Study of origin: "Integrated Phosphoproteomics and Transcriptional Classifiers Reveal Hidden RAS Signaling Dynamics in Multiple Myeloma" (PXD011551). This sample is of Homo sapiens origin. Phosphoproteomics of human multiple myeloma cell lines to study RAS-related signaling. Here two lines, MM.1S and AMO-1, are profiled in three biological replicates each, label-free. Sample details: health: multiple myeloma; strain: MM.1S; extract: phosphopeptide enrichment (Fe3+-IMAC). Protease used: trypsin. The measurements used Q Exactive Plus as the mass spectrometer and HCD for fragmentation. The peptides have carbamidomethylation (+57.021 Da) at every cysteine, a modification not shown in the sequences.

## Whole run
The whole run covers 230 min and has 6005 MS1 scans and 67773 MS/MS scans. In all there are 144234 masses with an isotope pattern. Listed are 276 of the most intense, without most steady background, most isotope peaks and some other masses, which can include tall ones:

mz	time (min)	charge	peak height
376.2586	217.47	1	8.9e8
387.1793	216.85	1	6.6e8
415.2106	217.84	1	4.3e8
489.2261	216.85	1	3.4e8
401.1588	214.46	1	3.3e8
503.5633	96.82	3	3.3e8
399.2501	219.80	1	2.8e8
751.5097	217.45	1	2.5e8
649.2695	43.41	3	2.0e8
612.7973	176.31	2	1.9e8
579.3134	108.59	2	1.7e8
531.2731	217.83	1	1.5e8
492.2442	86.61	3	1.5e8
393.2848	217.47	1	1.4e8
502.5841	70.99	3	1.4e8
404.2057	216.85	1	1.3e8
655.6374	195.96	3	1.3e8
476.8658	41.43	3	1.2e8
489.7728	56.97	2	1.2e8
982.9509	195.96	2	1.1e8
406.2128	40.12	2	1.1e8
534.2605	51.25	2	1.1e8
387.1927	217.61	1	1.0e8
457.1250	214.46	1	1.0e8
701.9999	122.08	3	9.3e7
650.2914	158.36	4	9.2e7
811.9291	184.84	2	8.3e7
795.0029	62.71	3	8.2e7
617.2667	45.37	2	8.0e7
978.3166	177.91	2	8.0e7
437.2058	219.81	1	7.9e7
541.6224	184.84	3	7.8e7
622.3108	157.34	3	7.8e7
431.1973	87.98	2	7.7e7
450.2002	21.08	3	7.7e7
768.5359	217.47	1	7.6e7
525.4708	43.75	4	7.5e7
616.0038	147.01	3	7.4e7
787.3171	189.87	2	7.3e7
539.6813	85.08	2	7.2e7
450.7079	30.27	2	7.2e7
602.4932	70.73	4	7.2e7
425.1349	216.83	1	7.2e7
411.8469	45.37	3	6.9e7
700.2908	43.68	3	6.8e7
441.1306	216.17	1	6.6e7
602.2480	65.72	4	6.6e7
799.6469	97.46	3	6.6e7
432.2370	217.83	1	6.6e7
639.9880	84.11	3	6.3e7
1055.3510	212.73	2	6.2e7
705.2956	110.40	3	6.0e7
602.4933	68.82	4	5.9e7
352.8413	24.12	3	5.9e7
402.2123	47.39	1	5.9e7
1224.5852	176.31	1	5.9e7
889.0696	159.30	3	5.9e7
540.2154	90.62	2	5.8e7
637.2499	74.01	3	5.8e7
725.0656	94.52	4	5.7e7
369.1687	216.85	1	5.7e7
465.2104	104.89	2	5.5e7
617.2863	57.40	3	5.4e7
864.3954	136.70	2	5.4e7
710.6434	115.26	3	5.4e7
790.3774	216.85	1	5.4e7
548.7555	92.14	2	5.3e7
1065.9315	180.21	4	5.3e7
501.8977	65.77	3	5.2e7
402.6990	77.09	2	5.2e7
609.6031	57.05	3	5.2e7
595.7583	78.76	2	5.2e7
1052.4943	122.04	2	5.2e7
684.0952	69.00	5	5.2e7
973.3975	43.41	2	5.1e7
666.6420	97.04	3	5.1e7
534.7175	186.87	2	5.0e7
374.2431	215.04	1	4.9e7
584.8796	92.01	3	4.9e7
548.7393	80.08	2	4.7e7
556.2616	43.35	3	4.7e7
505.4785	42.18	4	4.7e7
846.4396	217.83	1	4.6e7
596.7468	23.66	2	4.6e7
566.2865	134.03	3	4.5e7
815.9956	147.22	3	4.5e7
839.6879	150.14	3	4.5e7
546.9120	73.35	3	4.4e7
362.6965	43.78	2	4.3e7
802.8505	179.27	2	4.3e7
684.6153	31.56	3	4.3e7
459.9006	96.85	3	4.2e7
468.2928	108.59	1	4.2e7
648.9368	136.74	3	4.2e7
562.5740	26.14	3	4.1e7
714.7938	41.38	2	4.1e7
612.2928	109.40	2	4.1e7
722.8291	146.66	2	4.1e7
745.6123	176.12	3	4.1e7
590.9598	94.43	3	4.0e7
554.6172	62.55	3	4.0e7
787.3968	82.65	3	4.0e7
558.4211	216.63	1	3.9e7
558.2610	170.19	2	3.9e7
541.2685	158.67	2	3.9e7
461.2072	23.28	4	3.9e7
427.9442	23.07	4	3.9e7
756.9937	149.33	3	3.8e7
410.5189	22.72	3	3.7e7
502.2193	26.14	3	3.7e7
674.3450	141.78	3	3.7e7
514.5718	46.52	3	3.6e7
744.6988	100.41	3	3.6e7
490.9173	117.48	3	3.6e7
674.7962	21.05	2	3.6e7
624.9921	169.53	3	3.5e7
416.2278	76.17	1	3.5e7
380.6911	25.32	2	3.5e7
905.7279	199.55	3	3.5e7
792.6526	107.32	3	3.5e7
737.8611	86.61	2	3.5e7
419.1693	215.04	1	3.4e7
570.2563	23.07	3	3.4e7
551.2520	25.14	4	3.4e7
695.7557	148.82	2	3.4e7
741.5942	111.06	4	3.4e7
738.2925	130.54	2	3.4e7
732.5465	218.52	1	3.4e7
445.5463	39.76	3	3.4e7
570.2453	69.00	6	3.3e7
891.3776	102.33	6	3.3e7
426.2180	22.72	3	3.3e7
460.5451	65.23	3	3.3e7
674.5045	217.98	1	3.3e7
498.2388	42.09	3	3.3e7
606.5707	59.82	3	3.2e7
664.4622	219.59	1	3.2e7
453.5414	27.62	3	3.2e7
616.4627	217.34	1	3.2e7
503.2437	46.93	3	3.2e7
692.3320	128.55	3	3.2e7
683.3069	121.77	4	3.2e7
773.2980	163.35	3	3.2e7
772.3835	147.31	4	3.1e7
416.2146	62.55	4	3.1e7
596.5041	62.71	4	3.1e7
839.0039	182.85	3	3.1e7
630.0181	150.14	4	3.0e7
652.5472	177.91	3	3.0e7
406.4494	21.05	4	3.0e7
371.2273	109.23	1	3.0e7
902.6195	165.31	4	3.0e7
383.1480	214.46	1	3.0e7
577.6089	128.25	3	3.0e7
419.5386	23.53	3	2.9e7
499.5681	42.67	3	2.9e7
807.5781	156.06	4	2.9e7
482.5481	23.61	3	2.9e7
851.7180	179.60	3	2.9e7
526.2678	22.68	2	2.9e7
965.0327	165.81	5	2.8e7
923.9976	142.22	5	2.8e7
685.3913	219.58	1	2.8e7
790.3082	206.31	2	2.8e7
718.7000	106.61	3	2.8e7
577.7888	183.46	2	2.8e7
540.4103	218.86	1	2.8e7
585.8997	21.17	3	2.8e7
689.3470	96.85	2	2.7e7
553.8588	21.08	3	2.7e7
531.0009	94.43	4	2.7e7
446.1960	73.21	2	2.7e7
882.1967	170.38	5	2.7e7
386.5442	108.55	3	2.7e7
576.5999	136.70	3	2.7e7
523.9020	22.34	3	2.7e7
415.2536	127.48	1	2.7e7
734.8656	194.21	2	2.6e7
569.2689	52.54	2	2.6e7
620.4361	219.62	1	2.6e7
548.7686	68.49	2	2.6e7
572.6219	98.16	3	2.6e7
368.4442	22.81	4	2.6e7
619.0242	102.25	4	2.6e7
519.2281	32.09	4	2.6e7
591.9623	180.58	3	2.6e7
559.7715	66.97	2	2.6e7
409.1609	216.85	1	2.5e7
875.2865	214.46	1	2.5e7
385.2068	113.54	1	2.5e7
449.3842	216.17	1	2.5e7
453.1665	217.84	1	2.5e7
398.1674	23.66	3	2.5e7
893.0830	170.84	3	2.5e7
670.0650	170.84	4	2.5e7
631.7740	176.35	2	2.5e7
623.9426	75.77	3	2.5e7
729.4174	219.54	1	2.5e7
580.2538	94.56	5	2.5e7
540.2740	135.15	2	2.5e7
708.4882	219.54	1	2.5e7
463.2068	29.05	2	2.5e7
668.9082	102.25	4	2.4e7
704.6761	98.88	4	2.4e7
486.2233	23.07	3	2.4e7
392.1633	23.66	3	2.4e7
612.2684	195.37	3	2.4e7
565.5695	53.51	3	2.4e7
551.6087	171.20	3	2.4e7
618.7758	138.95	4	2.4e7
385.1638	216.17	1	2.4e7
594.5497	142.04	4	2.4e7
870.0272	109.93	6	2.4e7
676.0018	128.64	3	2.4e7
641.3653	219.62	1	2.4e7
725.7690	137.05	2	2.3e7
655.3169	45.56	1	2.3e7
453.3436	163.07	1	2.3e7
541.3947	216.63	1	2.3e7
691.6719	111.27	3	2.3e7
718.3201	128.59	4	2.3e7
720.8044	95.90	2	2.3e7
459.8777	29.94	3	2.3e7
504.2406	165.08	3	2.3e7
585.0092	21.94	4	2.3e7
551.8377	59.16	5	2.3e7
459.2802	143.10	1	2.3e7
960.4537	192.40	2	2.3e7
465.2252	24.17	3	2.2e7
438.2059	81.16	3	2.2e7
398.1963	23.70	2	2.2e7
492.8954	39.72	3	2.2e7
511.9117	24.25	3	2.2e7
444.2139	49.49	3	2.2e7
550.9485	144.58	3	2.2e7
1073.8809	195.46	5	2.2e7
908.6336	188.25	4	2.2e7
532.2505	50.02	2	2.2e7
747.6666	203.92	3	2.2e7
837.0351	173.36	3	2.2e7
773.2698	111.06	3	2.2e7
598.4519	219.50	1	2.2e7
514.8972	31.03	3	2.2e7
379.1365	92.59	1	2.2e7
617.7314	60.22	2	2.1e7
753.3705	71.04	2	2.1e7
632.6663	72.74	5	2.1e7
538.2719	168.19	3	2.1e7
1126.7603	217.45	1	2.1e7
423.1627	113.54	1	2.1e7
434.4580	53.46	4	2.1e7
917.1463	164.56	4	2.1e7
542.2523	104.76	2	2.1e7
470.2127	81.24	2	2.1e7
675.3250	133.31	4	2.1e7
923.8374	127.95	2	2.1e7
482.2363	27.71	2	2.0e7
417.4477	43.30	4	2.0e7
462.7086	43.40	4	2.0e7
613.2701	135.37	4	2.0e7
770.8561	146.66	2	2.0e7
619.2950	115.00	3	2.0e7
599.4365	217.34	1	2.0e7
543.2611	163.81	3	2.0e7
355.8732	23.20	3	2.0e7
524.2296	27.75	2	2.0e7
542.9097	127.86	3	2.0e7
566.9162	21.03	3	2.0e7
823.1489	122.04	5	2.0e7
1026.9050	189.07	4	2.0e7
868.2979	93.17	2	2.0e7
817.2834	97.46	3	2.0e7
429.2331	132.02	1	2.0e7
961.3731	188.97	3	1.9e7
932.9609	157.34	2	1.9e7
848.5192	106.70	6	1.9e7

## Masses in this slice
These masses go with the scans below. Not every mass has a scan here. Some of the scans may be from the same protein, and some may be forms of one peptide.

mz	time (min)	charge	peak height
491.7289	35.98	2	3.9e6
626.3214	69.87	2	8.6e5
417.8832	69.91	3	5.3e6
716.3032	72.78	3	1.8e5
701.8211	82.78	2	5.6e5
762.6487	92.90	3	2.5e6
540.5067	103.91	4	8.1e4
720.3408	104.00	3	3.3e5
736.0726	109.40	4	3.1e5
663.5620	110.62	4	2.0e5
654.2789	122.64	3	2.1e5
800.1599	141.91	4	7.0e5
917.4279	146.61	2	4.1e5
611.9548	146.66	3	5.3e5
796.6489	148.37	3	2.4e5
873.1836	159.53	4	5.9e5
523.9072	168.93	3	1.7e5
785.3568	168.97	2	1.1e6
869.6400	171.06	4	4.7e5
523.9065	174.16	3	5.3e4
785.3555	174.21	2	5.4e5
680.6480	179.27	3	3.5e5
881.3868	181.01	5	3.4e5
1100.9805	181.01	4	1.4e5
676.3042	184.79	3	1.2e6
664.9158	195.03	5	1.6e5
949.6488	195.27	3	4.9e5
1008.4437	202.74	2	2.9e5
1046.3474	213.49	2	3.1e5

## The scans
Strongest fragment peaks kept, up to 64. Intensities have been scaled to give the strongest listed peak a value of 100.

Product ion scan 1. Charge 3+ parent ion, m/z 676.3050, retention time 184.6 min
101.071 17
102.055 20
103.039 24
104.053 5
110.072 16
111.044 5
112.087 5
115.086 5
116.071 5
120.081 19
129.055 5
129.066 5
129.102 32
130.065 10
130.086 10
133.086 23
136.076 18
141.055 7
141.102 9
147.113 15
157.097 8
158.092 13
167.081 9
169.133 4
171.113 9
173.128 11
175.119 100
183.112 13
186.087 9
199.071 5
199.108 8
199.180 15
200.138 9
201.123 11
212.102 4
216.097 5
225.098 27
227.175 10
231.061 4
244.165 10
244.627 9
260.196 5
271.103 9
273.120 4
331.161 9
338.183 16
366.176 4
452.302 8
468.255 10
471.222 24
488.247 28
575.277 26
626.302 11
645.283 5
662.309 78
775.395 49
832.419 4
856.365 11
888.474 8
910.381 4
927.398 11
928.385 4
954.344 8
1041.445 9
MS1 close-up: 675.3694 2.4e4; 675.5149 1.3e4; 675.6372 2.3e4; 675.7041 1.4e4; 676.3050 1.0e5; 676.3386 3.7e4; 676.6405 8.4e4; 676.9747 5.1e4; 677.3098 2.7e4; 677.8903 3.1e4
Best candidate: LLSS(ph)NEDDANILSSPTDR (50%); LLS(ph)SNEDDANILSSPTDR (50%)
The doubt is over which residue is modified.
Fragment assignments (first sequence):
y_1: 175.119
y_6: 662.309
y_7: 775.395
y_4: 488.247
y_5: 575.277
y_4-NH3: 471.222
Imm-E: 102.055
a_2: 199.180
internal LS-H2O: 183.112
y_1-NH3: 158.092
b_9-H3PO4: 927.398
internal LS: 201.123
internal LS-CO: 173.128
b_8-H3PO4: 856.365
b_2: 227.175
internal AN: 186.087
y_4++: 244.627
internal PT-CO: 171.113
b_10-H3PO4: 1041.445
internal PT: 199.108
y_8: 888.474
b_8: 954.344
y_6-NH3: 645.283
Imm-R-NH3: 112.087
y_2-NH3: 273.120
internal DD: 231.061

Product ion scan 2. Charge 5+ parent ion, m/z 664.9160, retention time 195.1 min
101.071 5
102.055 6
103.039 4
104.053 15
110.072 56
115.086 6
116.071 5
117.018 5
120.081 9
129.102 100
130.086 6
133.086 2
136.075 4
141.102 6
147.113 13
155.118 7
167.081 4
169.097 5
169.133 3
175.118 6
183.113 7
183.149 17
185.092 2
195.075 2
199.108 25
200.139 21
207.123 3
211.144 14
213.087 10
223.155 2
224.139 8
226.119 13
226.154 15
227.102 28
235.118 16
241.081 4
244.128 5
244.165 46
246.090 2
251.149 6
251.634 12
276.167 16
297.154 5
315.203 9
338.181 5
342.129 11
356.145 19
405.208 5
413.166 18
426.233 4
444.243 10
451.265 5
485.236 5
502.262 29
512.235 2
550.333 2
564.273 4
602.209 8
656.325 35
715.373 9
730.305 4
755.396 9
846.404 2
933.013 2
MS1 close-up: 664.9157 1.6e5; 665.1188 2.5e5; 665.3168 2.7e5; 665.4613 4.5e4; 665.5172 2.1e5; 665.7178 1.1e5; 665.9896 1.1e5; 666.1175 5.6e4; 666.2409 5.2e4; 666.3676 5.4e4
Best candidate: PEEMDKPLIS(ph)LHLVDS(ph)DSSLAKVPDEAPK (20%); PEEMDKPLIS(ph)LHLVDSDS(ph)SLAKVPDEAPK (15%); PEEMDKPLIS(ph)LHLVDSDSS(ph)LAKVPDEAPK (15%); PEEMDKPLISLHLVDS(ph)DSS(ph)LAKVPDEAPK (10%)
The doubt is over which residue is modified.
Fragment assignments (first sequence):
y_1-H2O: 129.102
Imm-H: 110.072
y_2: 244.165
y_6: 656.325
b_2: 227.102
a_2: 199.108
b_3: 356.145
internal PDEA: 413.166
Imm-M: 104.053
y_2-H2O: 226.154
y_1: 147.113
internal PDE: 342.129
y_4: 444.243
y_3: 315.203
y_7: 755.396
b_5: 602.209
y_1-NH3: 130.086
Imm-E: 102.055
y_4-H2O: 426.233
b_6: 730.305

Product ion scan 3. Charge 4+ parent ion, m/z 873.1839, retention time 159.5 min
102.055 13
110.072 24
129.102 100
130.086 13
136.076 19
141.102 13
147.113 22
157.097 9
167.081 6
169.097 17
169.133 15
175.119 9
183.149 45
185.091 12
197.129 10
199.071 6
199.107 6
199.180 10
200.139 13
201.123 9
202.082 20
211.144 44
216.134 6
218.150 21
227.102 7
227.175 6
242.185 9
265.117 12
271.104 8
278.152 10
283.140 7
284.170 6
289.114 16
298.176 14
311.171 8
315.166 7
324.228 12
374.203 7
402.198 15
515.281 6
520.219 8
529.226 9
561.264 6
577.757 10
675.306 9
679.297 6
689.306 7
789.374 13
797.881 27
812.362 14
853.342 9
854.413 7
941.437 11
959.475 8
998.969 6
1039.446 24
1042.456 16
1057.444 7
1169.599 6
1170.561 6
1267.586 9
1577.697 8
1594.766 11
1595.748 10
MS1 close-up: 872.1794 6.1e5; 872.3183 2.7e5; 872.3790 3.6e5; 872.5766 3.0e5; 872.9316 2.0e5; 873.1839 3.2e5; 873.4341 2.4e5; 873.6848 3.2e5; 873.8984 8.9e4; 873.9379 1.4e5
Best candidate: KLS(ph)NSSSSVSPLILSSNLPVNNKTEHNNNDAK picked at isotope +1 (25%); KLSNS(ph)SSSVSPLILSSNLPVNNKTEHNNNDAK picked at isotope +1 (20%); KLSNSS(ph)SSVSPLILSSNLPVNNKTEHNNNDAK picked at isotope +1 (15%); KLSNSSSS(ph)VSPLILSSNLPVNNKTEHNNNDAK picked at isotope +1 (10%)
The doubt is over which residue is modified.
Fragment assignments (first sequence):
y_1-H2O: 129.102
y_14++: 797.881
b_10-H2O: 1039.446
Imm-H: 110.072
y_1: 147.113
y_2: 218.150
internal NSS: 289.114
y_9: 1042.456
internal LSSN: 402.198
internal SPL: 298.176
y_7: 812.362
y_1-NH3: 130.086
y_2-H2O: 200.139
y_14-NH3++: 789.374
Imm-E: 102.055
internal PLI: 324.228
y_14: 1594.766
b_11++: 577.757
y_6: 675.306
b_10++: 529.226
y_2-NH3: 201.123
b_12: 1267.586
b_2: 242.185
b_8-H2O: 853.342
b_10-H3PO4: 959.475
b_10-H2O++: 520.219
internal PVN: 311.171
internal NSS-H2O: 271.104
y_15++: 854.413
b_10: 1057.444
y_3-H2O: 315.166
b_12-H3PO4: 1169.599
y_10: 1170.561
y_5: 561.264

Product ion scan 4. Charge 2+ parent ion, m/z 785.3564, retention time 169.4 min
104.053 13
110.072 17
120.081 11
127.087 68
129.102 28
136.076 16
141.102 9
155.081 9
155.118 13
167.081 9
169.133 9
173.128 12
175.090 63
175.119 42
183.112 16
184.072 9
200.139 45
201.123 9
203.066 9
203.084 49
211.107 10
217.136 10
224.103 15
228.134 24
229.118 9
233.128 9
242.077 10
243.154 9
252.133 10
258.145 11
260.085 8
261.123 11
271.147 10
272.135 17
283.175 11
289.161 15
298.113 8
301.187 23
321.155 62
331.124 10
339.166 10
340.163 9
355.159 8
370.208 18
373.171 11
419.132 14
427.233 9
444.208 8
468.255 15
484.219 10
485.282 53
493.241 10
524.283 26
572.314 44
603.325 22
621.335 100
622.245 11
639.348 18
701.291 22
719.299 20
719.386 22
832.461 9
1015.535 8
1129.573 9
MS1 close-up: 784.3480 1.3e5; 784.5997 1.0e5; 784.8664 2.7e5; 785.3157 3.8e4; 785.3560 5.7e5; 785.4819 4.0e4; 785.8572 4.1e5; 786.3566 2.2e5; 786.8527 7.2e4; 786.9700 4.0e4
Best candidate: AMLDSGIYPPGS(ph)PGK (85%); AMLDS(ph)GIYPPGSPGK (5%)
The doubt is over which residue is modified.
Fragment assignments (first sequence):
y_7-H3PO4: 621.335
a_2: 175.090
b_2: 203.084
y_1-H2O: 129.102
y_6-H3PO4: 524.283
y_3: 301.187
y_7-H2O: 701.291
y_7: 719.299
y_4-H3PO4: 370.208
Imm-Y: 136.076
internal PPGS(ph): 419.132
Imm-M: 104.053
internal SGI: 258.145
y_3-H2O: 283.175
internal LDSG: 373.171
internal DSG-H2O: 242.077
internal PPG: 252.133
y_5-H3PO4: 427.233
internal DSG: 260.085

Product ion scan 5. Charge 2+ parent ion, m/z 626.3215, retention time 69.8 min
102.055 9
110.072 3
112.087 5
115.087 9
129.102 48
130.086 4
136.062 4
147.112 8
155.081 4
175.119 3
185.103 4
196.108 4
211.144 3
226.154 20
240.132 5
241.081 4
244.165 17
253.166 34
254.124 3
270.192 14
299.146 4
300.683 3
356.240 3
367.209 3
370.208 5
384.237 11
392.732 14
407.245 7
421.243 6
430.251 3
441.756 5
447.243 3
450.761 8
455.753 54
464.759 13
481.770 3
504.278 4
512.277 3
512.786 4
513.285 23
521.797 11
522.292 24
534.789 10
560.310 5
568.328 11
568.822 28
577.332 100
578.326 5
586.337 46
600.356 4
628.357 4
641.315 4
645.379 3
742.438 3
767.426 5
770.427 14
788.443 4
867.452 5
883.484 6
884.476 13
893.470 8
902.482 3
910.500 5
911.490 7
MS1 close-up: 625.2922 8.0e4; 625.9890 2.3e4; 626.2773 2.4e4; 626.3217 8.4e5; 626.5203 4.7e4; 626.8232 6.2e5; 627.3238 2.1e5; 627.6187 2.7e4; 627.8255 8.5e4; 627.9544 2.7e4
Best candidate: IRNPFRGS(ph)PK (99%)
Fragment assignments:
precursor-H3PO4++: 577.332
b_8-H3PO4++: 455.753
y_1-H2O: 129.102
b_2-NH3: 253.166
y_2-H2O: 226.154
y_2: 244.165
y_7-H3PO4: 770.427
b_2: 270.192
b_6++: 392.732
y_8-H3PO4: 884.476
b_3: 384.237
y_1: 147.112
b_7++: 421.243
Imm-R-NH3: 112.087
b_8-H3PO4: 910.500
b_6-NH3: 767.426
y_4-H3PO4: 370.208
y_1-NH3: 130.086
b_5: 628.357
b_9-H3PO4++: 504.278
b_3-NH3: 367.209
a_3: 356.240

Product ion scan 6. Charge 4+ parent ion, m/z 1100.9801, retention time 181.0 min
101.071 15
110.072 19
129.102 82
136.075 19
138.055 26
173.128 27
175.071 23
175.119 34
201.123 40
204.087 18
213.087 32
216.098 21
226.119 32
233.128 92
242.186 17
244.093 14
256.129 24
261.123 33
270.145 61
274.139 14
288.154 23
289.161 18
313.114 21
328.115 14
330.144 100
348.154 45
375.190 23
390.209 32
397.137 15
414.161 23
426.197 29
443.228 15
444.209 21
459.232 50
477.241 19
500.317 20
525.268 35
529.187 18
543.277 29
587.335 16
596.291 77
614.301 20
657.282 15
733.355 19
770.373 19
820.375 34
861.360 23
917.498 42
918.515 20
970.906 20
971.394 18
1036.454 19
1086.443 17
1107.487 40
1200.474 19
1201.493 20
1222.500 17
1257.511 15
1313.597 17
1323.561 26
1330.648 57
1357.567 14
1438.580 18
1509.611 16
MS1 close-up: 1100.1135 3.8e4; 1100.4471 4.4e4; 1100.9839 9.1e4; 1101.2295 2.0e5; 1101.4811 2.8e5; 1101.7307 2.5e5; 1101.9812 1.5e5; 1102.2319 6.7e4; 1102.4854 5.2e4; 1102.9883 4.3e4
Best candidate: SSISSVLKDPDSNPYSLLDNTESDQTADTDASES(ph)HHSTNR (55%); SSISSVLKDPDSNPYSLLDNTESDQTADTDASESHHS(ph)TNR (25%); SSISSVLKDPDSNPYSLLDNTESDQTADTDAS(ph)ESHHSTNR (10%)
The doubt is over which residue is modified.
Fragment assignments (first sequence):
internal PYS-H2O: 330.144
internal PY-CO: 233.128
y_5-H2O: 596.291
b_3-H2O: 270.145
b_13: 1330.648
y_4-H2O: 459.232
internal PYS: 348.154
b_9: 917.498
y_10-H3PO4: 1107.487
internal SI: 201.123
y_7-H3PO4: 820.375
y_1: 175.119
internal PY: 261.123
y_3: 390.209
internal DP: 213.087
b_6-H2O: 543.277
internal SI-CO: 173.128
y_12-H3PO4: 1323.561
internal SSV-H2O: 256.129
internal PDSN: 414.161
b_3: 288.154
b_2: 175.071
b_4: 375.190
b_5-H2O: 444.209
internal NT: 216.098
y_5: 614.301
y_18-H3PO4++: 970.906
y_9-H3PO4: 1036.454
Imm-Y: 136.075
y_32+++: 1200.474
Imm-H: 110.072
y_6-H2O: 733.355
y_4: 477.241
y_2: 289.161
y_13-H3PO4: 1438.580
internal LK: 242.186
Imm-Q: 101.071
internal DQ: 244.093
internal SSV: 274.139
internal DPD: 328.115

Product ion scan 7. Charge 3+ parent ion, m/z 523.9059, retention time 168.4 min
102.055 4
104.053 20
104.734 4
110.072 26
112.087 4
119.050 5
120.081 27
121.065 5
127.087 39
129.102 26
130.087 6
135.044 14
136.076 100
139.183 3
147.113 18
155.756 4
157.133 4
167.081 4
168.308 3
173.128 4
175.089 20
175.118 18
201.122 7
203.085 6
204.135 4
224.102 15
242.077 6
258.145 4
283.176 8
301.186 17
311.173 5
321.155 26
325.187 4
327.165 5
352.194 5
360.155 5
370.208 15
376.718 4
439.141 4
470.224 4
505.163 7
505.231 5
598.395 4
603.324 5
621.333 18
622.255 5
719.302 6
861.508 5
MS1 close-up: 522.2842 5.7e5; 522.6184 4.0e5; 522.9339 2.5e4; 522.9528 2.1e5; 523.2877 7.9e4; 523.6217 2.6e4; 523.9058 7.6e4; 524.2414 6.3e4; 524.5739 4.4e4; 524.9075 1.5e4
The same neutral mass as scan 4, at another charge. The peaks in common include scan 4's b_2, y_3 and y_7.
Best candidate: AMLDSGIYPPGS(ph)PGK (99%)
Fragment assignments:
Imm-Y: 136.076
y_1-H2O: 129.102
Imm-M: 104.053
a_2: 175.089
y_1: 147.113
y_7-H3PO4: 621.333
y_3: 301.186
y_4-H3PO4: 370.208
y_3-H2O: 283.176
b_2: 203.085
y_7: 719.302
y_1-NH3: 130.087
y_7++: 360.155
y_7-H3PO4++: 311.173
y_6: 622.255
internal SGI: 258.145
y_2: 204.135

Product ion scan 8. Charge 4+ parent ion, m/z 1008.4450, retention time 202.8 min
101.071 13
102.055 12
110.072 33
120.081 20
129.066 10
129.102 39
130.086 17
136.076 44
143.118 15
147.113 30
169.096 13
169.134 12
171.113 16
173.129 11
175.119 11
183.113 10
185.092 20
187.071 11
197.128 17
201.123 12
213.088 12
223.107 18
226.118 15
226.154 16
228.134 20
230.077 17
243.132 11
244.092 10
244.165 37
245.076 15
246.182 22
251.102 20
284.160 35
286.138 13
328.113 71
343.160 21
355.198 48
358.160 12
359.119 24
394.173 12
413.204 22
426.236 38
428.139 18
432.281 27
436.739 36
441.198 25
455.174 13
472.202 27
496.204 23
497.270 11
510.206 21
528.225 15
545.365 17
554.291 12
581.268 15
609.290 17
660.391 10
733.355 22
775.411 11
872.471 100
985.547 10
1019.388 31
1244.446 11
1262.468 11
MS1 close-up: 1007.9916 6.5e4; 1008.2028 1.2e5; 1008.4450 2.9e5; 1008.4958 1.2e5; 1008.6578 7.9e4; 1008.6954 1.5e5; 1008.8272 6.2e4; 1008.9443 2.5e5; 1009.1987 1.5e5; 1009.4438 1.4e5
Best candidate: INDELEGLGLDAGSEGDPPRDDCYDS(ph)SSLPDDISVVK picked at isotope +1 (25%); INDELEGLGLDAGSEGDPPRDDCYDSS(ph)SLPDDISVVK picked at isotope +1 (20%); INDELEGLGLDAGSEGDPPRDDCY(ph)DSSSLPDDISVVK picked at isotope +1 (20%); INDELEGLGLDAGS(ph)EGDPPRDDCYDSSSLPDDISVVK picked at isotope +1 (15%)
The doubt is over which residue is modified.
Fragment assignments (first sequence):
y_8: 872.471
internal PDD: 328.113
Imm-Y: 136.076
y_1-H2O: 129.102
y_8++: 436.739
y_1: 147.113
b_4: 472.202
y_4: 432.281
internal LPDD: 441.198
internal NDE: 359.119
y_2: 246.182
internal SLPD: 413.204
b_3: 343.160
b_2: 228.134
y_1-NH3: 130.086
y_5: 545.365
internal PDDIS: 528.225
internal PPRDD: 581.268
b_4-NH3: 455.174
internal GLD: 286.138
Imm-E: 102.055
internal DEL: 358.160
y_3++: 173.129
y_7: 775.411
internal DAG: 244.092
y_6: 660.391
y_9: 985.547

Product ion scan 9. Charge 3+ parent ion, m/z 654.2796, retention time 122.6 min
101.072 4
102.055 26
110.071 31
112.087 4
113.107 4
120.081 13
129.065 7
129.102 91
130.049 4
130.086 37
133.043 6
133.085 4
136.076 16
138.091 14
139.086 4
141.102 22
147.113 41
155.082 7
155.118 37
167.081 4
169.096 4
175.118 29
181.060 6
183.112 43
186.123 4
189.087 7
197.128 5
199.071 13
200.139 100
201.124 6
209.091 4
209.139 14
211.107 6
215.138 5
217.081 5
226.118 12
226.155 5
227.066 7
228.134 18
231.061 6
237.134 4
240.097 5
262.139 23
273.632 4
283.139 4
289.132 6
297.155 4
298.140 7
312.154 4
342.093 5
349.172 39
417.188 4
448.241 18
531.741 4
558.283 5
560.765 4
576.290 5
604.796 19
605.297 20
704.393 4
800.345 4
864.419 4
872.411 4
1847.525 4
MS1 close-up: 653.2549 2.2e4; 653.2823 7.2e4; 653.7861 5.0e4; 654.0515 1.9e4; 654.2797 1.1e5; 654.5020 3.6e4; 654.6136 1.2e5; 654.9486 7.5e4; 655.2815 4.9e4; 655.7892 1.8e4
Best candidate: NLEDDTLS(ph)ECKQVSDK (95%)
Fragment assignments:
a_2: 200.139
y_1-H2O: 129.102
y_1: 147.113
y_3: 349.172
y_1-NH3: 130.086
Imm-E: 102.055
y_2: 262.139
b_2: 228.134
y_4: 448.241
b_2-NH3: 211.107
Imm-C(cam): 133.043
y_5-H2O: 558.283
y_7: 864.419
Imm-Q: 101.072
y_6: 704.393
internal CKQ: 417.188

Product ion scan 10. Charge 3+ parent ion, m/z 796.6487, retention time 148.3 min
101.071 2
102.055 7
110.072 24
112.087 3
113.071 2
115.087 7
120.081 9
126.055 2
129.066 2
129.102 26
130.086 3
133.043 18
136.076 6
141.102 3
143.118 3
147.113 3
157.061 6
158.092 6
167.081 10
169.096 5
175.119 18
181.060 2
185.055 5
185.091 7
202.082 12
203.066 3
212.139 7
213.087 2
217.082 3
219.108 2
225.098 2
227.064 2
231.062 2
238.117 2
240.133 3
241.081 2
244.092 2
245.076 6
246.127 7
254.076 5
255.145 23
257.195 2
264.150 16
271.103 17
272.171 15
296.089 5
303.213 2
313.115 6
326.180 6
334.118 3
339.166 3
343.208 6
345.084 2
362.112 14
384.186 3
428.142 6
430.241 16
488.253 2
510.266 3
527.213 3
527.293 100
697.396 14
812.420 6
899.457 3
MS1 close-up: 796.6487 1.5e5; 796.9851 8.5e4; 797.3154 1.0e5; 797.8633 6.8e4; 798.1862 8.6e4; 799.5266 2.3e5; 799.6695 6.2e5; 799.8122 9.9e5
Best candidate: SNCLGTDEDSQDS(ph)SDGIPSAPR (45%); SNCLGTDEDS(ph)QDSSDGIPSAPR (30%); SNCLGT(ph)DEDSQDSSDGIPSAPR (10%)
The doubt is over which residue is modified.
Fragment assignments (first sequence):
y_5: 527.293
y_2-NH3: 255.145
Imm-C(cam): 133.043
y_1: 175.119
y_4: 430.241
y_5++: 264.150
y_2: 272.171
y_7: 697.396
b_3: 362.112
b_2: 202.082
internal PS-H2O: 167.081
Imm-E: 102.055
internal PS: 185.091
y_3: 343.208
y_8: 812.420
y_1-NH3: 158.092
y_3-NH3: 326.180
internal DE: 245.076
b_2-NH3: 185.055
internal AP: 169.096
internal TD: 217.082
y_5-NH3: 510.266
y_9: 899.457
internal AP-CO: 141.102
a_3: 334.118
Imm-R-NH3: 112.087
internal DS: 203.066
internal QD: 244.092
internal DE-H2O: 227.064
Imm-Q: 101.071
b_3-NH3: 345.084

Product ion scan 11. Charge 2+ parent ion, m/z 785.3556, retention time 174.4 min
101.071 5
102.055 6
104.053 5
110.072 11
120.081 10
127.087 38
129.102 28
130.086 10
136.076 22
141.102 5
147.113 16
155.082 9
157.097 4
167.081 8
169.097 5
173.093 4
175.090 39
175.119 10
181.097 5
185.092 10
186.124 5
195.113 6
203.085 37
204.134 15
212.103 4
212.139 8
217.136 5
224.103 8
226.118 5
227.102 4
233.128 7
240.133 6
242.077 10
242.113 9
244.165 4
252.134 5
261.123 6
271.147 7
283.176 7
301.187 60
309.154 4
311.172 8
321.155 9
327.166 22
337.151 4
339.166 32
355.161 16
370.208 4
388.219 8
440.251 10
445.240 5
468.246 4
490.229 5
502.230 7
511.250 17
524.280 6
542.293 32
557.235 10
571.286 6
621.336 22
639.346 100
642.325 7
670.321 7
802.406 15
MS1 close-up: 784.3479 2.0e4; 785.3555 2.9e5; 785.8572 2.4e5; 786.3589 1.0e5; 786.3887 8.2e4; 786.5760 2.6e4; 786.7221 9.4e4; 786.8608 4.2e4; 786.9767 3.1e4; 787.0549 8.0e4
Same neutral mass as scan 7, at another charge, but 6 min later. A modification may sit on another residue here, which would move the fragments between the two sites. The peaks in common include that scan's b_2, y_1, y_2 and y_3.
Best candidate: AMLDS(ph)GIYPPGSPGK (99%)
Fragment assignments:
y_7: 639.346
y_3: 301.187
a_2: 175.090
internal PG-CO: 127.087
b_2: 203.085
y_6: 542.293
internal PPGS: 339.166
y_1-H2O: 129.102
y_7-H2O: 621.336
Imm-Y: 136.076
y_1: 147.113
y_8: 802.406
y_2: 204.134
y_1-NH3: 130.086
b_6-H3PO4: 557.235
internal SP: 185.092
internal PG: 155.082
internal PGS: 242.113
y_7-H2O++: 311.172
y_4: 388.219
internal SP-H2O: 167.081
internal PGS-H2O: 224.103
internal YP-CO: 233.128
y_3-H2O: 283.176
b_7-H3PO4: 670.321
y_6-H2O: 524.280
internal PP: 195.113
internal YP: 261.123
Imm-M: 104.053
internal PPG: 252.134
y_5: 445.240
y_2-H2O: 186.124
internal SP-CO: 157.097
y_4-H2O: 370.208

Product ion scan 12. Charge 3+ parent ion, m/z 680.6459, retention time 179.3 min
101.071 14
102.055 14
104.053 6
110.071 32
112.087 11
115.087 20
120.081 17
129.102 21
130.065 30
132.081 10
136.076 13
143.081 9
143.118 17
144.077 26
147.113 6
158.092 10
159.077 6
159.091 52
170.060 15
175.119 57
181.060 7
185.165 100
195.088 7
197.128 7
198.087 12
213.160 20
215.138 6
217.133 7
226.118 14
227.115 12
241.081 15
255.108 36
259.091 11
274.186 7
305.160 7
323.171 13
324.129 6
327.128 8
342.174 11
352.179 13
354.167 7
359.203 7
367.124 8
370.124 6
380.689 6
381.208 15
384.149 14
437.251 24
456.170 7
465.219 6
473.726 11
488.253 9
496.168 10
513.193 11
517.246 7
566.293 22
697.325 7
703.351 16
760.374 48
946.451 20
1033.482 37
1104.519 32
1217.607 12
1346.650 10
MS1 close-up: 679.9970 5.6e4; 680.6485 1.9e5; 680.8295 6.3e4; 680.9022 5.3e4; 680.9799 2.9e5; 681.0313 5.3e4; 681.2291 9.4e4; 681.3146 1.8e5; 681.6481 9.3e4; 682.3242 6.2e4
Best candidate: LVGS(ph)QEELASWGHEYVR (99%)
Fragment assignments:
a_2: 185.165
y_1: 175.119
Imm-W: 159.091
y_6: 760.374
y_8: 1033.482
Imm-H: 110.071
y_9: 1104.519
y_3: 437.251
y_4: 566.293
y_7: 946.451
b_2: 213.160
y_5: 703.351
internal EE-H2O: 241.081
Imm-E: 102.055
Imm-Q: 101.071
Imm-Y: 136.076
y_5++: 352.179
y_10: 1217.607
internal EE: 259.091
Imm-R-NH3: 112.087
y_7++: 473.726
y_11: 1346.650
y_1-NH3: 158.092
y_2: 274.186
internal GH: 195.088
y_8++: 517.246
y_7-NH3++: 465.219
internal GHE: 324.129
y_6++: 380.689
internal AS: 159.077

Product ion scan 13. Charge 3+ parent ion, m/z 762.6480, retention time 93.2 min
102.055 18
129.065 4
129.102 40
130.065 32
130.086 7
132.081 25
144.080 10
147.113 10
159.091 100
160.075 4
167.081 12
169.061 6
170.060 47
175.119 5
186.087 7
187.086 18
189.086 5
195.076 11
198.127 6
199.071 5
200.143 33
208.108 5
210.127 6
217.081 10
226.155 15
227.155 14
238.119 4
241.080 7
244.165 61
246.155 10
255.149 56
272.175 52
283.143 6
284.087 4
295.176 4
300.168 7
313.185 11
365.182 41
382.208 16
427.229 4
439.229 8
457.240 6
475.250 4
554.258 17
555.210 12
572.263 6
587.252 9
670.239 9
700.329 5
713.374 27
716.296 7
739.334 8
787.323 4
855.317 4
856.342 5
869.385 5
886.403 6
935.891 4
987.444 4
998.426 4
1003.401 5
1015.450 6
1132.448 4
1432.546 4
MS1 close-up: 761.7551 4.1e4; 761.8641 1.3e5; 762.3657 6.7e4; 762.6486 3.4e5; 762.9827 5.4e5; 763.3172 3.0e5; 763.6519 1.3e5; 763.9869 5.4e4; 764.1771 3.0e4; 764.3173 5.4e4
Best candidate: none found

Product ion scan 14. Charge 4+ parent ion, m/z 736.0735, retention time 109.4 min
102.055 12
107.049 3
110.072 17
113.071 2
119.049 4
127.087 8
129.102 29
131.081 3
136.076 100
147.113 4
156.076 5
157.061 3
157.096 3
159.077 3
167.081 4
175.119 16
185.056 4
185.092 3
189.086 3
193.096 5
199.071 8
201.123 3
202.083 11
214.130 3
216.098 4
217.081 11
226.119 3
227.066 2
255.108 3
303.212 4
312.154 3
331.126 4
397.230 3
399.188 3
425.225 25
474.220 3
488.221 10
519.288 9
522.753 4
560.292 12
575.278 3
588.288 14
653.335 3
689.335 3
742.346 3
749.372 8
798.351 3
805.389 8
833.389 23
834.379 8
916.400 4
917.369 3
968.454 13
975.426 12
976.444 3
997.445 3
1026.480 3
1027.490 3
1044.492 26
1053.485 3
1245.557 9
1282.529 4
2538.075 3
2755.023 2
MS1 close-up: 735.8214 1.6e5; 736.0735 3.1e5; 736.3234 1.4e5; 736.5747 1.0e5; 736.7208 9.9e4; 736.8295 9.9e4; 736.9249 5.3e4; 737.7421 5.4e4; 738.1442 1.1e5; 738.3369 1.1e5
Best candidate: RGPNYTSGYGTNSELSNPS(ph)ETESERK picked at isotope +1 (95%)
Fragment assignments:
Imm-Y: 136.076
y_1-H2O: 129.102
y_9-H3PO4: 1044.492
b_4: 425.225
b_8: 833.389
b_5: 588.288
Imm-E: 102.055
a_5: 560.292
internal SE: 217.081
internal NS: 202.083
y_4: 519.288
a_8: 805.389
y_6: 749.372
internal SE-H2O: 199.071
internal TN: 216.098
y_1: 147.113
y_2: 303.212
internal NSE: 331.126
y_9-H3PO4++: 522.753
a_4: 397.230
internal GT-CO: 131.081
b_6: 689.335
b_2: 214.130
internal LS: 201.123
internal TS: 189.086
y_8-H3PO4++: 474.220
internal GT: 159.077

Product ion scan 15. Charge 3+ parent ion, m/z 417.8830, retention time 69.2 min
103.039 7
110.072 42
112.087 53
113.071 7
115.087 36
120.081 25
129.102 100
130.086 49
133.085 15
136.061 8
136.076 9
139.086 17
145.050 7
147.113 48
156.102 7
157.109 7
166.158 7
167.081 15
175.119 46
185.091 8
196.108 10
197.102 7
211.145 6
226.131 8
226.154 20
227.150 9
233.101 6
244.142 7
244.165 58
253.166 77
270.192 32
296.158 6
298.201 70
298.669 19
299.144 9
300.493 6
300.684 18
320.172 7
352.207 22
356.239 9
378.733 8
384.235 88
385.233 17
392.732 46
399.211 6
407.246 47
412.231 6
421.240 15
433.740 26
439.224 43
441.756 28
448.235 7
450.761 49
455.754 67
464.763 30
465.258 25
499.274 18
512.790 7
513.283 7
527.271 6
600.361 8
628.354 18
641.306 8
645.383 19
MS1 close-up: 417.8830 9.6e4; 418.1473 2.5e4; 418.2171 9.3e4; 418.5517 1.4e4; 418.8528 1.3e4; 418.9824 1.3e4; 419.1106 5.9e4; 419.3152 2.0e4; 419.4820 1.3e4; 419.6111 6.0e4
Same neutral mass as scan 5, at another charge. Recurring here: scan 5's b_2, b_3, b_5, b_6++, b_7++, y_1 and y_2.
Best candidate: IRNPFRGS(ph)PK (99%)
Fragment assignments:
y_1-H2O: 129.102
b_3: 384.235
b_2-NH3: 253.166
b_8-H3PO4++: 455.754
y_2: 244.165
Imm-R-NH3: 112.087
y_1-NH3: 130.086
y_1: 147.113
b_6++: 392.732
b_2: 270.192
Imm-F: 120.081
y_2-H2O: 226.154
b_5: 628.354
b_7++: 421.240
a_3: 356.239
a_5: 600.361

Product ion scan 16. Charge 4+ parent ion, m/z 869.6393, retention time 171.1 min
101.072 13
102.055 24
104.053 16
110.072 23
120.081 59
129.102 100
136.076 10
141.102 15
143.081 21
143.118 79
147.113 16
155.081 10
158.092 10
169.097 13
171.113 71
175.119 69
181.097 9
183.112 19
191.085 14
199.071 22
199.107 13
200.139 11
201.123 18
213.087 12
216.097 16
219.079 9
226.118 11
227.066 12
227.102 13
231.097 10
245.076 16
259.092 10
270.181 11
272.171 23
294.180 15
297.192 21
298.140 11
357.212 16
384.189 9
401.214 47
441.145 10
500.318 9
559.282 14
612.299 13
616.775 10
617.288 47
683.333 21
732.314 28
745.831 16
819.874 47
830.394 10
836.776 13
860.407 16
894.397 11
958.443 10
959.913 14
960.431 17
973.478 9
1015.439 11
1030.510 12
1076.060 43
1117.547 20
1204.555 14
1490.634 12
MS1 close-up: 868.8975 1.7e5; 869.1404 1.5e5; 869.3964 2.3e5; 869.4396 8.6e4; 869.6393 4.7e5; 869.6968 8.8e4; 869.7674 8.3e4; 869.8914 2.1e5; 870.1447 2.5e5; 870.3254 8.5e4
Best candidate: AVVTEPAKGEEAFQMS(ph)EVDEESGLKDSEPER picked at isotope +2 (85%)
Fragment assignments:
a_2: 143.118
b_2: 171.113
y_1: 175.119
Imm-F: 120.081
y_3: 401.214
y_5: 617.288
y_6: 732.314
Imm-E: 102.055
internal PAK: 297.192
y_10: 1117.547
internal VT-H2O: 183.112
internal VT: 201.123
internal DE: 245.076
internal LKD: 357.212
y_7: 860.407
Imm-M: 104.053
y_13++: 745.831
internal PA-CO: 141.102
y_10++: 559.282
y_17-H3PO4++: 959.913
internal PA: 169.097
internal EP-CO: 199.107
Imm-Q: 101.072
internal PAKGEE: 612.299
internal EP: 227.102
y_9: 1030.510
internal DE-H2O: 227.066
internal TE-H2O: 213.087
internal AK: 200.139
internal EPA: 298.140
b_3: 270.181
y_16-H3PO4++: 894.397
internal EE: 259.092
internal TE: 231.097
y_1-NH3: 158.092
y_3-NH3: 384.189

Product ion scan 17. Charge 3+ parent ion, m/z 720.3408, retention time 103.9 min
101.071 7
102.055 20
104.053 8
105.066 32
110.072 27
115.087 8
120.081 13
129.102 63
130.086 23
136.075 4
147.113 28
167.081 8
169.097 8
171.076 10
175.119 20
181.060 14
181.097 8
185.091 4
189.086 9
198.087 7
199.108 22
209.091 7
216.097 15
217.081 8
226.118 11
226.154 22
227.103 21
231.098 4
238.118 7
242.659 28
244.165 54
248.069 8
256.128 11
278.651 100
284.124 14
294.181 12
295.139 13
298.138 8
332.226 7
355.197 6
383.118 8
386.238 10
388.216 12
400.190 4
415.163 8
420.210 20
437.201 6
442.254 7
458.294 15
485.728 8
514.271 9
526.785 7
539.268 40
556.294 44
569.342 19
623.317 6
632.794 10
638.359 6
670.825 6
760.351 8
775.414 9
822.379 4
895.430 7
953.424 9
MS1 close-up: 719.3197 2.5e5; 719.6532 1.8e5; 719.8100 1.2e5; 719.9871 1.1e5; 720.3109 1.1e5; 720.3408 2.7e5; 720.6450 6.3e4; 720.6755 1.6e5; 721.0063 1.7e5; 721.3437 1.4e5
Best candidate: RRAGDPGEMPQS(ph)PTGLGQPK (90%)
Fragment assignments:
b_5++: 278.651
y_1-H2O: 129.102
y_2: 244.165
b_5: 556.294
b_5-NH3: 539.268
y_1: 147.113
y_1-NH3: 130.086
y_2-H2O: 226.154
Imm-E: 102.055
b_8++: 420.210
internal PGE: 284.124
internal PTG: 256.128
b_12-H3PO4++: 632.794
b_9-NH3: 953.424
b_15-H3PO4++: 760.351
Imm-M: 104.053
internal PGEM: 415.163
b_9++: 485.728
Imm-Q: 101.071
internal PTG-H2O: 238.118
y_3-NH3: 355.197
b_8-NH3: 822.379

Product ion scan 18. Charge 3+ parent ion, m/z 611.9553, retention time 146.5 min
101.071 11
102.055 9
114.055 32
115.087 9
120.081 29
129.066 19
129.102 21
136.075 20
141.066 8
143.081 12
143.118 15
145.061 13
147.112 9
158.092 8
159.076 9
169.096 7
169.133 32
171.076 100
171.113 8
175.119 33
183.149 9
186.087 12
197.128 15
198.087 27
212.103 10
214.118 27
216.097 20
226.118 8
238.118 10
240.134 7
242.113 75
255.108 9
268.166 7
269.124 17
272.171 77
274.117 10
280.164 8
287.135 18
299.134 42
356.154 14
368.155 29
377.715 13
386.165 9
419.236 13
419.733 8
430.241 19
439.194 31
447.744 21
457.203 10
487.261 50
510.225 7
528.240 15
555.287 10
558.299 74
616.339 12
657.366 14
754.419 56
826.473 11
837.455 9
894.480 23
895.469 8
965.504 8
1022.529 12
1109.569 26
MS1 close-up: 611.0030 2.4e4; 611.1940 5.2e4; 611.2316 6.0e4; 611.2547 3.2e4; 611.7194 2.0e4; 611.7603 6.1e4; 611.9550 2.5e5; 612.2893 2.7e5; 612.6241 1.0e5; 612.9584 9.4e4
Best candidate: (ac)-AGAGSAAVSGAGT(ph)PVAGPTGR (99%)
Fragment assignments:
b_2: 171.076
b_3: 242.113
y_6: 558.299
y_8: 754.419
y_5: 487.261
b_4: 299.134
y_1: 175.119
b_1: 114.055
internal PV-CO: 169.133
b_6-H2O: 439.194
b_5-H2O: 368.155
internal AGS-H2O: 198.087
a_3: 214.118
y_13-H3PO4: 1109.569
y_10-H3PO4: 894.480
y_10-H3PO4++: 447.744
internal AGS: 216.097
internal GA: 129.066
y_4: 430.241
internal AGSA: 287.135
internal PV: 197.128
b_7: 528.240
internal AV-CO: 143.118
y_7: 657.366
y_9-H3PO4++: 419.236
internal GS: 145.061
y_8++: 377.715
a_2: 143.081
y_12-H3PO4: 1022.529
internal GAG: 186.087
internal GA-CO: 101.071
y_13-H3PO4++: 555.287
b_6: 457.203
y_9-H3PO4: 837.455
internal SA: 159.076
b_5: 386.165
internal AGP: 226.118
internal SA-H2O: 141.066
y_1-NH3: 158.092
internal AV: 171.113
internal PVA: 268.166
b_7-H2O: 510.225

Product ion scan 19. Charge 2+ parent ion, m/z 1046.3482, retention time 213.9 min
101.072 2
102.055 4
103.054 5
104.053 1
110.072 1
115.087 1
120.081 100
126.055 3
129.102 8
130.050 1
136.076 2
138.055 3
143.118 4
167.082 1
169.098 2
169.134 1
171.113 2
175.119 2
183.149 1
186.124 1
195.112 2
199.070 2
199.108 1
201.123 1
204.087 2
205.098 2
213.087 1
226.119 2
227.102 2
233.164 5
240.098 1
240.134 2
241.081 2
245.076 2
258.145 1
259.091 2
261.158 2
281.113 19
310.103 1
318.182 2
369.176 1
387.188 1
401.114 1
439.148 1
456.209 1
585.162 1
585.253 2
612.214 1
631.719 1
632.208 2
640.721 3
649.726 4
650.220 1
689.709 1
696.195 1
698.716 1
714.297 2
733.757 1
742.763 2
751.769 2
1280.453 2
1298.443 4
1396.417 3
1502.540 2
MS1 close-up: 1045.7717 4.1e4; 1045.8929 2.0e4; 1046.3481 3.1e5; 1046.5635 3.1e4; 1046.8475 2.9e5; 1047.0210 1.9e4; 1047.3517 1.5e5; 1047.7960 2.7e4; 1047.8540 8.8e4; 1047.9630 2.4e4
Best candidate: none found

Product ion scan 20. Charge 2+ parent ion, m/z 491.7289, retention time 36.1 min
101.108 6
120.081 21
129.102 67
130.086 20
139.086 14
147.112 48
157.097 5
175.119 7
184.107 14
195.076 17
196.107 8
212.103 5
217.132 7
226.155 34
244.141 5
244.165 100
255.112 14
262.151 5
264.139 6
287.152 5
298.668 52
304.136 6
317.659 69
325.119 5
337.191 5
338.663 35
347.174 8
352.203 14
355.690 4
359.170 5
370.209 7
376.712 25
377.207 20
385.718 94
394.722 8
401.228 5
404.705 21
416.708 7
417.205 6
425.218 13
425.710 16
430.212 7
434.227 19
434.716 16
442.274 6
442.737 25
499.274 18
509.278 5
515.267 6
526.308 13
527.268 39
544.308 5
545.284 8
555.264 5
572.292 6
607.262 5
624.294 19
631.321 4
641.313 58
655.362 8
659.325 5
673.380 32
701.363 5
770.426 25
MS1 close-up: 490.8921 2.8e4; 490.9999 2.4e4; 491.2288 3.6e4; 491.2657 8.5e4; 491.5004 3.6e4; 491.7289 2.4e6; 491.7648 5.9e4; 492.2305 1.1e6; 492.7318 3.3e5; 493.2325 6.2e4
Compared with scan 15, this peptide measures about 269.18 Da lighter. Recurring here: that scan's y_1 and y_2. Shifted by that mass: that scan's b_5 to 359.170 (b_3 here).
Best candidate: NPFRGS(ph)PK (99%)
Fragment assignments:
y_2: 244.165
y_7-H3PO4++: 385.718
y_1-H2O: 129.102
b_6-H3PO4: 641.313
y_1: 147.112
y_2-H2O: 226.155
y_6-H3PO4: 673.380
precursor-H3PO4++: 442.737
y_7-H3PO4: 770.426
Imm-F: 120.081
y_1-NH3: 130.086
b_2-NH3: 195.076
a_2: 184.107
y_5-H3PO4: 526.308
y_4-H3PO4: 370.209
b_5: 572.292
Imm-K: 101.108
y_5-NH3++: 304.136
b_4: 515.267
b_2: 212.103
y_6-H3PO4++: 337.191
y_5-NH3: 607.262
internal PFR: 401.228
b_5-NH3: 555.264
b_3: 359.170

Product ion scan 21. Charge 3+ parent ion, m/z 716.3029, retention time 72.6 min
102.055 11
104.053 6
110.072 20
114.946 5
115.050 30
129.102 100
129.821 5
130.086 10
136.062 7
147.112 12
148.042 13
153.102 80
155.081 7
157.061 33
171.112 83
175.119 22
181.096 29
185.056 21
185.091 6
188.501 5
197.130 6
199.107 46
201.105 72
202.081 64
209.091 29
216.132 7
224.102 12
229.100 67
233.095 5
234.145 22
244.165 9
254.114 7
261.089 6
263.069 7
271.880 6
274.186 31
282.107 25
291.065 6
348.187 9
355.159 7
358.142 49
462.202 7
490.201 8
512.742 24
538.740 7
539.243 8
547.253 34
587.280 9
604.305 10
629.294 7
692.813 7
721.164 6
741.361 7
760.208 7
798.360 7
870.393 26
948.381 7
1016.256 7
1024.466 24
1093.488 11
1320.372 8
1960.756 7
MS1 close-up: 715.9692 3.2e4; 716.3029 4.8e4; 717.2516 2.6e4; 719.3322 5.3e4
Best candidate: SNPTPMEPTS(ph)PGEHQQNSK picked at isotope +1 (98%)
Fragment assignments:
y_1-H2O: 129.102
b_2: 202.081
internal PME: 358.142
y_10-H3PO4++: 547.253
b_3-NH3: 282.107
y_9++: 512.742
y_2: 234.145
b_2-NH3: 185.056
Imm-H: 110.072
y_1: 147.112
y_10-H3PO4: 1093.488
Imm-E: 102.055
y_5: 604.305
y_1-NH3: 130.086
y_3: 348.187
y_5-NH3: 587.280
y_2-H2O: 216.132
y_6: 741.361
Imm-M: 104.053

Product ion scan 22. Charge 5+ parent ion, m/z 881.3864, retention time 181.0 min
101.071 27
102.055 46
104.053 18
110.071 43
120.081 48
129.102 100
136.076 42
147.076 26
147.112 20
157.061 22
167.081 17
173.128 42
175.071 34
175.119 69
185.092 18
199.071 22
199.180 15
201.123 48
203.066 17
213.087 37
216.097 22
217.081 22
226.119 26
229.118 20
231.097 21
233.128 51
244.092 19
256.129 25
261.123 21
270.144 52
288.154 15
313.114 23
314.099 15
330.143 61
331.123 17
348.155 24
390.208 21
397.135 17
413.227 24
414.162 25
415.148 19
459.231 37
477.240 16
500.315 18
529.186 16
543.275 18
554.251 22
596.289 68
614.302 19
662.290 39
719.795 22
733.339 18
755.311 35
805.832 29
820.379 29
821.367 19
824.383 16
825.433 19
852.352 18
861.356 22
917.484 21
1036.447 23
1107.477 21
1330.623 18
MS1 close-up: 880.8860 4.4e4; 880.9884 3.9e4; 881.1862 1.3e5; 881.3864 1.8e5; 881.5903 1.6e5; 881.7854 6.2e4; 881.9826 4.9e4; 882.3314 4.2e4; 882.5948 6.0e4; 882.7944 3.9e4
Best candidate: SSISSVLKDPDSNPYSLLDNTESDQTADTDASES(ph)HHSTNR picked at isotope +2 (40%); SSISSVLKDPDSNPYSLLDNTESDQTADTDASESHHS(ph)TNR picked at isotope +2 (35%); SSISSVLKDPDSNPYSLLDNTESDQTADTDAS(ph)ESHHSTNR picked at isotope +2 (5%)
The doubt is over which residue is modified.
Fragment assignments (first sequence):
y_1: 175.119
y_5-H2O: 596.289
internal PYS-H2O: 330.143
b_3-H2O: 270.144
internal PY-CO: 233.128
internal SI: 201.123
Imm-E: 102.055
Imm-H: 110.071
Imm-Y: 136.076
internal SI-CO: 173.128
y_12-H3PO4++: 662.290
internal DP: 213.087
y_4-H2O: 459.231
y_14-H3PO4++: 755.311
b_2: 175.071
y_7-H3PO4: 820.379
y_15-H3PO4++: 805.832
Imm-Q: 101.071
a_2: 147.076
internal PDSN: 414.162
internal PYS: 348.155
y_9-H3PO4: 1036.447
internal DNT-H2O: 313.114
b_2-H2O: 157.061
y_13-H3PO4++: 719.795
internal NT: 216.097
internal ES: 217.081
internal ES-H2O: 199.071
y_10-H3PO4++: 554.251
y_10-H3PO4: 1107.477
y_3: 390.208
internal TE: 231.097
internal PY: 261.123
b_9: 917.484
internal LD: 229.118
internal DPDS: 415.148
y_5: 614.302
internal DQ: 244.092
internal DP-CO: 185.092
b_6-H2O: 543.275
y_6-H2O: 733.339
b_13: 1330.623
internal DS: 203.066
internal DNT: 331.123
y_4: 477.240
b_3: 288.154

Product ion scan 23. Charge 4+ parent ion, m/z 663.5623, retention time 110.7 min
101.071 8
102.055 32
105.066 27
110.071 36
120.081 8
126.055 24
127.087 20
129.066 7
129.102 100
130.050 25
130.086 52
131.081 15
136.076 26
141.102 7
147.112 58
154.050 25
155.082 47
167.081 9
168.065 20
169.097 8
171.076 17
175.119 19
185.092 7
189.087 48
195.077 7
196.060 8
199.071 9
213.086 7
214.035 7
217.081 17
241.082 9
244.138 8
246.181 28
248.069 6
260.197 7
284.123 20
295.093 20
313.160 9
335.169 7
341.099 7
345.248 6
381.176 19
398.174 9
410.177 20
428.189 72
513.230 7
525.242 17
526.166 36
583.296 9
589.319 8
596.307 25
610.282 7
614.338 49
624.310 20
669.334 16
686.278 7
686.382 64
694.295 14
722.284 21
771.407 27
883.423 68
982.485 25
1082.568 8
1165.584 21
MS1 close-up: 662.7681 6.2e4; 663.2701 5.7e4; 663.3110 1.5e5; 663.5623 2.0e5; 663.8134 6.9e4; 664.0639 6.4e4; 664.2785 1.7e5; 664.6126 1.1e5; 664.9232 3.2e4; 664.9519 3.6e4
Best candidate: RSS(ph)DPVPGPPADTQPSASHPGGQSLK picked at isotope +1 (70%); RS(ph)SDPVPGPPADTQPSASHPGGQSLK picked at isotope +1 (15%)
The doubt is over which residue is modified.
Fragment assignments (first sequence):
y_1-H2O: 129.102
b_4-H3PO4: 428.189
y_7: 686.382
y_1: 147.112
y_1-NH3: 130.086
b_4: 526.166
Imm-H: 110.071
b_20-H3PO4++: 982.485
b_6: 722.284
y_12: 1165.584
b_6-H3PO4: 624.310
internal PAD: 284.123
b_7++: 410.177
internal PPAD: 381.176
b_5-H3PO4: 525.242
a_6: 694.295
b_3-H3PO4: 313.160
y_12++: 583.296
Imm-Q: 101.071
b_2: 244.138
internal PADTQ: 513.230
y_2: 260.197
internal PPADTQ: 610.282

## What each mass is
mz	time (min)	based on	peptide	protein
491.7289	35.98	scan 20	NPFRGS(ph)PK	ZNF638
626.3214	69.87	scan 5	IRNPFRGS(ph)PK	ZNF638
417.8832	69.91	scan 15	IRNPFRGS(ph)PK	ZNF638
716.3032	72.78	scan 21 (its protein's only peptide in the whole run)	SNPTPMEPTS(ph)PGEHQQNSK picked at isotope +1	FAM193A (rests on one peptide)
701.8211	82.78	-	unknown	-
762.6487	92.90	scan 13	unknown	-
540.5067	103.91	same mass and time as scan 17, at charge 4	RRAGDPGEMPQS(ph)PTGLGQPK	BAZ2A
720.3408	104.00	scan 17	RRAGDPGEMPQS(ph)PTGLGQPK	BAZ2A
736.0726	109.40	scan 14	RGPNYTSGYGTNSELSNPS(ph)ETESERK picked at isotope +1	FXR1
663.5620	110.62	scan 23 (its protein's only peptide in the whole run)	RSS(ph)DPVPGPPADTQPSASHPGGQSLK picked at isotope +1 (site uncertain)	PARD3B (rests on one peptide)
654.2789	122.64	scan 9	NLEDDTLS(ph)ECKQVSDK	ZNF638
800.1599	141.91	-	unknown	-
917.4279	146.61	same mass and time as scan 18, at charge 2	(ac)-AGAGSAAVSGAGT(ph)PVAGPTGR	SNAPIN
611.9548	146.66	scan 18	(ac)-AGAGSAAVSGAGT(ph)PVAGPTGR	SNAPIN
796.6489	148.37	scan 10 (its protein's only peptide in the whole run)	SNCLGTDEDSQDS(ph)SDGIPSAPR (site uncertain)	KAT5 (rests on one peptide)
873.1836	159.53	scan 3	KLS(ph)NSSSSVSPLILSSNLPVNNKTEHNNNDAK picked at isotope +1 (only a guess)	C2orf49, if the peptide is right
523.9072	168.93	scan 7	AMLDSGIYPPGS(ph)PGK	SNAPIN
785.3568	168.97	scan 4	AMLDSGIYPPGS(ph)PGK (site uncertain)	SNAPIN
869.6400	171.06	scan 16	AVVTEPAKGEEAFQMS(ph)EVDEESGLKDSEPER picked at isotope +2	ZNF638
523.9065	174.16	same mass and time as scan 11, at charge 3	AMLDS(ph)GIYPPGSPGK	SNAPIN
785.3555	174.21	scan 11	AMLDS(ph)GIYPPGSPGK	SNAPIN
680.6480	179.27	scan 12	LVGS(ph)QEELASWGHEYVR	PSMD2
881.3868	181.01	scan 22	SSISSVLKDPDSNPYSLLDNTESDQTADTDASES(ph)HHSTNR picked at isotope +2 (site uncertain)	FXR1
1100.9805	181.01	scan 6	SSISSVLKDPDSNPYSLLDNTESDQTADTDASES(ph)HHSTNR (site uncertain)	FXR1
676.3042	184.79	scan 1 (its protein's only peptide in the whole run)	LLSS(ph)NEDDANILSSPTDR (site uncertain)	MED24 (rests on one peptide)
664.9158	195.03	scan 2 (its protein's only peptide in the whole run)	PEEMDKPLIS(ph)LHLVDS(ph)DSSLAKVPDEAPK (only a guess)	STEAP3, if the peptide is right (rests on one peptide)
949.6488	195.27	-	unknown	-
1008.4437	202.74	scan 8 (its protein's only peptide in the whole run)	INDELEGLGLDAGSEGDPPRDDCYDS(ph)SSLPDDISVVK picked at isotope +1 (only a guess)	BEND3, if the peptide is right (rests on one peptide)
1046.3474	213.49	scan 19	unknown	-

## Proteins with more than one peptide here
- Scans 4, 7, 11 and 18: 2 peptides of SNARE-associated protein Snapin (SNAPIN, O95295). These scans cover residues 2-22 and 122-136 of its 136 residues.
- Scans 5, 9, 15, 16 and 20: 4 peptides of Zinc finger protein 638 (ZNF638, Q14966). These scans cover residues 545-554, 643-658 and 1867-1897 of its 1978 residues.
- Scans 6, 14 and 22: 2 peptides of RNA-binding protein FXR1 (FXR1, P51114). These scans cover residues 391-416 and 463-502 of its 621 residues.